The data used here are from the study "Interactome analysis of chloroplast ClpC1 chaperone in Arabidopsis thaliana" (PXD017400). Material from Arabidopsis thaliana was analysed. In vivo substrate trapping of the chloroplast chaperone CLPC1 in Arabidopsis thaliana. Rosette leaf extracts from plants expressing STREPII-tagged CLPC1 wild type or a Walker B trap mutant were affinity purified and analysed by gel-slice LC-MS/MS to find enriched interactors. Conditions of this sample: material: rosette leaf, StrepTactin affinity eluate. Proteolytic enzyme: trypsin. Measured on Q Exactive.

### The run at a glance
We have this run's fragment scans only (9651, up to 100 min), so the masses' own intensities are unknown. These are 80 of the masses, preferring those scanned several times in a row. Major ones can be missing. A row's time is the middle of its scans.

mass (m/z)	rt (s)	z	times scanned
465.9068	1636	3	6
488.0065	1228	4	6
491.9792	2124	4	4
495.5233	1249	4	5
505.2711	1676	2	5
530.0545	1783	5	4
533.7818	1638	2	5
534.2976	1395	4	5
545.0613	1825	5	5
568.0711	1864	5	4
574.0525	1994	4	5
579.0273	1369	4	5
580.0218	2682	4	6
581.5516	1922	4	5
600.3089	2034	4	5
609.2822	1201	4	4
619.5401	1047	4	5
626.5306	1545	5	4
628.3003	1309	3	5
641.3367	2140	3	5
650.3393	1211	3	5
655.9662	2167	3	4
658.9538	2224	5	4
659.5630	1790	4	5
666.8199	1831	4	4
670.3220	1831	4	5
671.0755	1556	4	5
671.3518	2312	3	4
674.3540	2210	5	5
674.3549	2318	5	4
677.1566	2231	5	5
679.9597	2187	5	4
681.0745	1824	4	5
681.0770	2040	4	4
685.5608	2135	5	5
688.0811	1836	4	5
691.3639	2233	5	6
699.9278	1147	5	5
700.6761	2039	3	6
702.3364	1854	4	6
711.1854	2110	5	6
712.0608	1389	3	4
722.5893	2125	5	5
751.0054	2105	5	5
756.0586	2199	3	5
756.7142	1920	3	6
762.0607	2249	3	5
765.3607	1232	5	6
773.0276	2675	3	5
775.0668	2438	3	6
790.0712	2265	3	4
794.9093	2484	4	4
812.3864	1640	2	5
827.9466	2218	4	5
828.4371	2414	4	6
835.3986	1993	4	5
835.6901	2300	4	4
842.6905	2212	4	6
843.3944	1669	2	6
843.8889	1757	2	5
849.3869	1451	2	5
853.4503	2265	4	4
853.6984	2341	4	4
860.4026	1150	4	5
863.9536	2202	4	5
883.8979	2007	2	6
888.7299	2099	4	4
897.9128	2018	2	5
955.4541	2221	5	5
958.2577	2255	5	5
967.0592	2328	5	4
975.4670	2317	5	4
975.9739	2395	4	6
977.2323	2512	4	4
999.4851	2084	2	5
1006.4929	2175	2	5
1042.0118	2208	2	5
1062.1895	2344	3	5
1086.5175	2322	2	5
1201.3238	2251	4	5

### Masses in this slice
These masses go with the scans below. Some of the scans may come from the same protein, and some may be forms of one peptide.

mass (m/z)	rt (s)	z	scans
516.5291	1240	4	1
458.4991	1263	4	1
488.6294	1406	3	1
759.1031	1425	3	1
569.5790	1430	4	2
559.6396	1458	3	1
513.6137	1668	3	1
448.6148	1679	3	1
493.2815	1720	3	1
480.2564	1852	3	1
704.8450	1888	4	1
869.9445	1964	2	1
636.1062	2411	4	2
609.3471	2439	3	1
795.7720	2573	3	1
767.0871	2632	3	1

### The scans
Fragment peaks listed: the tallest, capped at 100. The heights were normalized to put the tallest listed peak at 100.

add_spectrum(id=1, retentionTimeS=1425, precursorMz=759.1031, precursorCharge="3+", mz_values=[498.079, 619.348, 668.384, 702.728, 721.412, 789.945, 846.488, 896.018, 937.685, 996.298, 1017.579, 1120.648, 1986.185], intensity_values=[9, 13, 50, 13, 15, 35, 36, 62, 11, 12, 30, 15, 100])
Suggested sequence: IGAGSVVLKDVPPRTTAVGNPAR
Match confidence: 60%
Other contenders: anything else (40%)
Protein: Serine acetyltransferase 3, mitochondrial (SAT3, Q39218), if the peptide is right
Labelled peaks: {"y13++": 668.384, "y22+++": 721.412, "y15++": 789.945, "y16++": 846.488, "y17++": 896.018, "y20++": 1017.579}

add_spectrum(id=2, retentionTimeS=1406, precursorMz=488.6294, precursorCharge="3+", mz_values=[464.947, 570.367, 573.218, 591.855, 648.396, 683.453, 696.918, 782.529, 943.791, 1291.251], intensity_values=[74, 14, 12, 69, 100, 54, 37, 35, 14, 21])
Suggested sequence: APLGQNTVLLRGPK
Match confidence: 90%
Other contenders: none
Protein: Large ribosomal subunit protein eL18x (RPL18C, Q940B0) (or a close relative)
Labelled peaks: {"y13+++": 464.947, "y5": 570.367, "y11++": 591.855, "y12++": 648.396, "y6": 683.453, "y13++": 696.918, "y7": 782.529}

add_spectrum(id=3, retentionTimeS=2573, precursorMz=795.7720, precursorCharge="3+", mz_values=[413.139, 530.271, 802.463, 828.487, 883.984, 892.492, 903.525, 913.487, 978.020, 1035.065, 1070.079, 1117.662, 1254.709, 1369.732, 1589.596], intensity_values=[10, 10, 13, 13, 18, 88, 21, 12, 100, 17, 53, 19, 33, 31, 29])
Suggested sequence: VFAIGNPFGLDHTLTTGVISGLR
Match confidence: 90%
Other contenders: none
Protein: Protease Do-like 1, chloroplastic (DEGP1, O22609)
Labelled peaks: {"y8": 802.463, "y17-NH3++": 883.984, "y17++": 892.492, "y9": 903.525, "y19++": 978.020, "y21++": 1070.079, "y11": 1117.662, "y12": 1254.709, "y13": 1369.732}

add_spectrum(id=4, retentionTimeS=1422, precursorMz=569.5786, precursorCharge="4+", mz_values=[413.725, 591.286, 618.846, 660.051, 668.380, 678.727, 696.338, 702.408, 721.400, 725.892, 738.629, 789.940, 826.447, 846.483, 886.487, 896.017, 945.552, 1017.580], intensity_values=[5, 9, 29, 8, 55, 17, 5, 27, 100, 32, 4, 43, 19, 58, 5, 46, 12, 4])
Suggested sequence: IGAGSVVLKDVPPRTTAVGNPAR
Match confidence: 99%
Other contenders: none
Protein: Serine acetyltransferase 3, mitochondrial (SAT3, Q39218)
Labelled peaks: {"y12++": 618.846, "y13++": 668.380, "y20+++": 678.727, "y14++": 725.892, "y15++": 789.940, "y16++": 846.483, "y17++": 896.017, "y18++": 945.552, "y20++": 1017.580}

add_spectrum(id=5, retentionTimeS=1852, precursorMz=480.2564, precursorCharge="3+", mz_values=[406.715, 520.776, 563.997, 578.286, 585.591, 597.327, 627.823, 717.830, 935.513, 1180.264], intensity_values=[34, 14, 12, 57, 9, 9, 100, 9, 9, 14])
Suggested sequence: ALVDLDGRYFGGR
Match confidence: 90%
Other contenders: none
Protein: DNA-damage-repair/toleration protein 111 (DRT111, P42698)
Labelled peaks: {"y7++": 406.715, "y9++": 520.776, "y10++": 578.286, "y11++": 627.823}

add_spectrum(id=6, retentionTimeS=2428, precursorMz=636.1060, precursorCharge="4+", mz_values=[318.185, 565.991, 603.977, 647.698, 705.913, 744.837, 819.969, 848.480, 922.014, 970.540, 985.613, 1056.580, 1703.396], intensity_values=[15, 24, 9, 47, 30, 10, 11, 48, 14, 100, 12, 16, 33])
Suggested sequence: VFAIGNPFGLDHTLTTGVISGLRR
Match confidence: 90%
Other contenders: none
Protein: Protease Do-like 1, chloroplastic (DEGP1, O22609)
Labelled peaks: {"b3": 318.185, "y16+++": 565.991, "y13++": 705.913, "y15++": 819.969, "y16++": 848.480, "y17++": 922.014, "y18++": 970.540}

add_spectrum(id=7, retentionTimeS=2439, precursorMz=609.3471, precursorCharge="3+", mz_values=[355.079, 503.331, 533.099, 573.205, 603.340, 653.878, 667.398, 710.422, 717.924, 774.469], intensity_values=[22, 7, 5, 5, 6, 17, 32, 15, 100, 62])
Suggested sequence: DYITGLRLYLDSLRK
Match confidence: 90%
Other contenders: none
Protein: Mannose-1-phosphate guanylyltransferase 1 (CYT1, O22287) (or a close relative)
Labelled peaks: {"y4": 503.331, "precursor-H2O+++": 603.340, "y11++": 667.398, "y12++": 717.924, "y13++": 774.469}

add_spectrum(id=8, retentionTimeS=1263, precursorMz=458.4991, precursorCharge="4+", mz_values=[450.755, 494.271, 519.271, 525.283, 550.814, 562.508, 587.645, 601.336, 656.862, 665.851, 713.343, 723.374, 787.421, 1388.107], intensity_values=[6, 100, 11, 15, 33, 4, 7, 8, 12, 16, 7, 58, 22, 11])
Suggested sequence: ASVKDETLSQRIEQAR
Match confidence: 90%
Other contenders: none
Protein: Protein CHLORORESPIRATORY REDUCTION 41, chloroplastic (CRR41, Q9C685)
Labelled peaks: {"y7++": 450.755, "y8++": 494.271, "y13+++": 525.283, "y9++": 550.814, "y10++": 601.336, "b7-H2O": 713.343, "y12++": 723.374, "y13++": 787.421}

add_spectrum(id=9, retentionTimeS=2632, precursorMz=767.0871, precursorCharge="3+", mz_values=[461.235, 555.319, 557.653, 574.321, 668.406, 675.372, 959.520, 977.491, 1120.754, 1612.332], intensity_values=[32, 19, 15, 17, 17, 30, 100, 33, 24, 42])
Suggested sequence: IGDGVLIGAGTC[Carbamidomethyl]ILGNITIGEGAK
Match confidence: 90%
Other contenders: none
Protein: Serine acetyltransferase 3, mitochondrial (SAT3, Q39218)
Labelled peaks: {"y5": 461.235, "b6": 555.319, "y6": 574.321, "b7": 668.406, "y7": 675.372, "y10": 959.520}

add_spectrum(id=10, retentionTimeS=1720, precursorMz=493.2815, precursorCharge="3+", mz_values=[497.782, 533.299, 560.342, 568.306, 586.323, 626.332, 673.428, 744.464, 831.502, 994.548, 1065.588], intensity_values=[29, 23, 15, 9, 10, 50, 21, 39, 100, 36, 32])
Suggested sequence: LIGEAYSAIDKAVK
Match confidence: 99%
Other contenders: none
Protein: Small ribosomal subunit protein bS20c (AT9943_LOCUS11094, A0A7G2ELT2)
Labelled peaks: {"y9++": 497.782, "y10++": 533.299, "y5": 560.342, "y12++": 626.332, "y6": 673.428, "y7": 744.464, "y8": 831.502, "y9": 994.548, "y10": 1065.588}

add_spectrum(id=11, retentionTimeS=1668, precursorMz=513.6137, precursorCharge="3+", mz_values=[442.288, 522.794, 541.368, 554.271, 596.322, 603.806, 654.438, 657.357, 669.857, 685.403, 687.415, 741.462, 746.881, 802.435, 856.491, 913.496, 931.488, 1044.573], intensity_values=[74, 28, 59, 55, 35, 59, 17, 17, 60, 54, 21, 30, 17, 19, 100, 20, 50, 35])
Suggested sequence: SIFFIEDGKKVQAG
Match confidence: 90%
Other contenders: none
Protein: hypothetical protein (AT9943_LOCUS18928, A0A7G2F7P3)
Labelled peaks: {"y10++": 522.794, "y11++": 596.322, "y12++": 669.857, "y7": 687.415, "y8": 802.435, "y9": 931.488, "y10": 1044.573}

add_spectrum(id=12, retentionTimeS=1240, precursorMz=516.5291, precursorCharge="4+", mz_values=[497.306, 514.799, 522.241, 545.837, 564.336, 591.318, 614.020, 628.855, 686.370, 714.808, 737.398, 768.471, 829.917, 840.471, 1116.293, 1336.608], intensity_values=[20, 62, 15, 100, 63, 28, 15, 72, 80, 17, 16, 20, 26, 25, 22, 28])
Suggested sequence: KIYGETDEVNRVQKDIR
Match confidence: 90%
Other contenders: none
Protein: Magnesium protoporphyrin IX methyltransferase, chloroplastic (CHLM, Q9SW18)
Labelled peaks: {"y8++": 514.799, "y9++": 564.336, "b5": 591.318, "y10++": 628.855, "y11++": 686.370, "y14++": 829.917}

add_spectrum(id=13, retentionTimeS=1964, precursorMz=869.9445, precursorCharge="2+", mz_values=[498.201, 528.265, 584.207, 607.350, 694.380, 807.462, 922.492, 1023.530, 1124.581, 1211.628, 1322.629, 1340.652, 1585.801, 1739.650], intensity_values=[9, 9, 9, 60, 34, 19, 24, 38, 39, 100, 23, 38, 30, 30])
Suggested sequence: AIDVESTTDISPYLSK
Match confidence: 99%
Other contenders: none
Protein: Protein RISC-INTERACTING CLEARING 3'-5' EXORIBONUCLEASE 1 (RICE1, Q9SF21)
Labelled peaks: {"b5": 528.265, "y5": 607.350, "y6": 694.380, "y7": 807.462, "y8": 922.492, "y9": 1023.530, "y10": 1124.581, "y11": 1211.628, "y12-H2O": 1322.629, "y12": 1340.652}

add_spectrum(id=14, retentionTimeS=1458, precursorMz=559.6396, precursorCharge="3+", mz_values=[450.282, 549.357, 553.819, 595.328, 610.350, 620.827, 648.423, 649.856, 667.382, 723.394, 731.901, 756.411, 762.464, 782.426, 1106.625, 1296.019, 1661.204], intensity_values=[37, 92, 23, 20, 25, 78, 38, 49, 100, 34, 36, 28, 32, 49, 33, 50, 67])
Suggested sequence: [Acetyl]-ATENLTDKNVVFRK
Match confidence: 99%
Other contenders: none
Protein: Probable ADP-ribosylation factor GTPase-activating protein AGD9 (AGD9, Q9FIQ0)
Labelled peaks: {"y3": 450.282, "y4": 549.357, "y9++": 553.819, "y10++": 610.350, "y5": 648.423, "y11++": 667.382, "y12-NH3++": 723.394, "y12++": 731.901, "y6": 762.464, "y13++": 782.426, "y9": 1106.625}

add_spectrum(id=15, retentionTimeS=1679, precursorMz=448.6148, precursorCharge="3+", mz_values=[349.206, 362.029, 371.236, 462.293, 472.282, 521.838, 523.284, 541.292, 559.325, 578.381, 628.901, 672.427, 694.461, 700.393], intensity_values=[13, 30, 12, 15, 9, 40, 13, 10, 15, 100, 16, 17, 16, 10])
Suggested sequence: STLTRIPLLTTK
Match confidence: 99%
Other contenders: none
Protein: Ubiquitin-fold modifier-conjugating enzyme 1 (At1g27530, Q9SXC8)
Labelled peaks: {"y3": 349.206, "y4": 462.293, "y9++": 521.838, "b5": 559.325, "y10++": 578.381, "y11++": 628.901, "y6": 672.427}

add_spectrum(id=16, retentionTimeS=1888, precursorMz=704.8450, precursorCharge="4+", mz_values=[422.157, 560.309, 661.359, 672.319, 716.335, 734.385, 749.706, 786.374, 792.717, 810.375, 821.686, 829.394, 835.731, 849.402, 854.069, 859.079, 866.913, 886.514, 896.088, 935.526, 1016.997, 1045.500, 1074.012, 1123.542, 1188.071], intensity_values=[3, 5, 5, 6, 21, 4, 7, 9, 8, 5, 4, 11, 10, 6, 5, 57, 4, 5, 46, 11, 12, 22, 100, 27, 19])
Suggested sequence: LQAEEVGGGDKEVVREYFNSTGFER
Match confidence: 90%
Other contenders: none
Protein: Magnesium protoporphyrin IX methyltransferase, chloroplastic (CHLM, Q9SW18)
Labelled peaks: {"y19+++": 716.335, "y7": 810.375, "y23+++": 859.079, "y14++": 866.913, "y17++": 1016.997, "y18++": 1045.500, "y19++": 1074.012, "y20++": 1123.542, "y21++": 1188.071}

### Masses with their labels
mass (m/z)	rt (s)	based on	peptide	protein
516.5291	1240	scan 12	KIYGETDEVNRVQKDIR	CHLM
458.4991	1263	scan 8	ASVKDETLSQRIEQAR	CRR41
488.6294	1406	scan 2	APLGQNTVLLRGPK	RPL18C (or a close relative)
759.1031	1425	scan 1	IGAGSVVLKDVPPRTTAVGNPAR (uncertain)	SAT3, if the peptide is right
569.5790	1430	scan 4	IGAGSVVLKDVPPRTTAVGNPAR	SAT3
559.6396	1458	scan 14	[Acetyl]-ATENLTDKNVVFRK	AGD9
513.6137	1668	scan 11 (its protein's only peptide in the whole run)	SIFFIEDGKKVQAG	hypothetical protein (A0A7G2F7P3) (rests on one peptide)
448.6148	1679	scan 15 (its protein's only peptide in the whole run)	STLTRIPLLTTK	At1g27530 (rests on one peptide)
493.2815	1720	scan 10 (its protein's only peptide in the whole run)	LIGEAYSAIDKAVK	Small ribosomal subunit protein bS20c (A0A7G2ELT2) (rests on one peptide)
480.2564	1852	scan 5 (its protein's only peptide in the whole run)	ALVDLDGRYFGGR	DRT111 (rests on one peptide)
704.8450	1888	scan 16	LQAEEVGGGDKEVVREYFNSTGFER	CHLM
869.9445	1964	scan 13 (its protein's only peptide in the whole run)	AIDVESTTDISPYLSK	RICE1 (rests on one peptide)
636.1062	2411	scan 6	VFAIGNPFGLDHTLTTGVISGLRR	DEGP1
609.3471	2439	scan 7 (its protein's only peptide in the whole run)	DYITGLRLYLDSLRK	CYT1 (or a close relative) (rests on one peptide)
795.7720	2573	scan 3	VFAIGNPFGLDHTLTTGVISGLR	DEGP1
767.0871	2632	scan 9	IGDGVLIGAGTC[Carbamidomethyl]ILGNITIGEGAK	SAT3

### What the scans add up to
- Scans 3 and 6: 2 peptides of Protease Do-like 1, chloroplastic (DEGP1, O22609). These scans cover residues 233-256 of its 439 residues.
- Scans 4 and 9: 2 peptides of Serine acetyltransferase 3, mitochondrial (SAT3, Q39218). These scans cover residues 312-358 of its 391 residues. Scan 1 may belong here too.
- Scans 12 and 16: 2 peptides of Magnesium protoporphyrin IX methyltransferase, chloroplastic (CHLM, Q9SW18). These scans cover residues 80-104 and 107-123 of its 312 residues.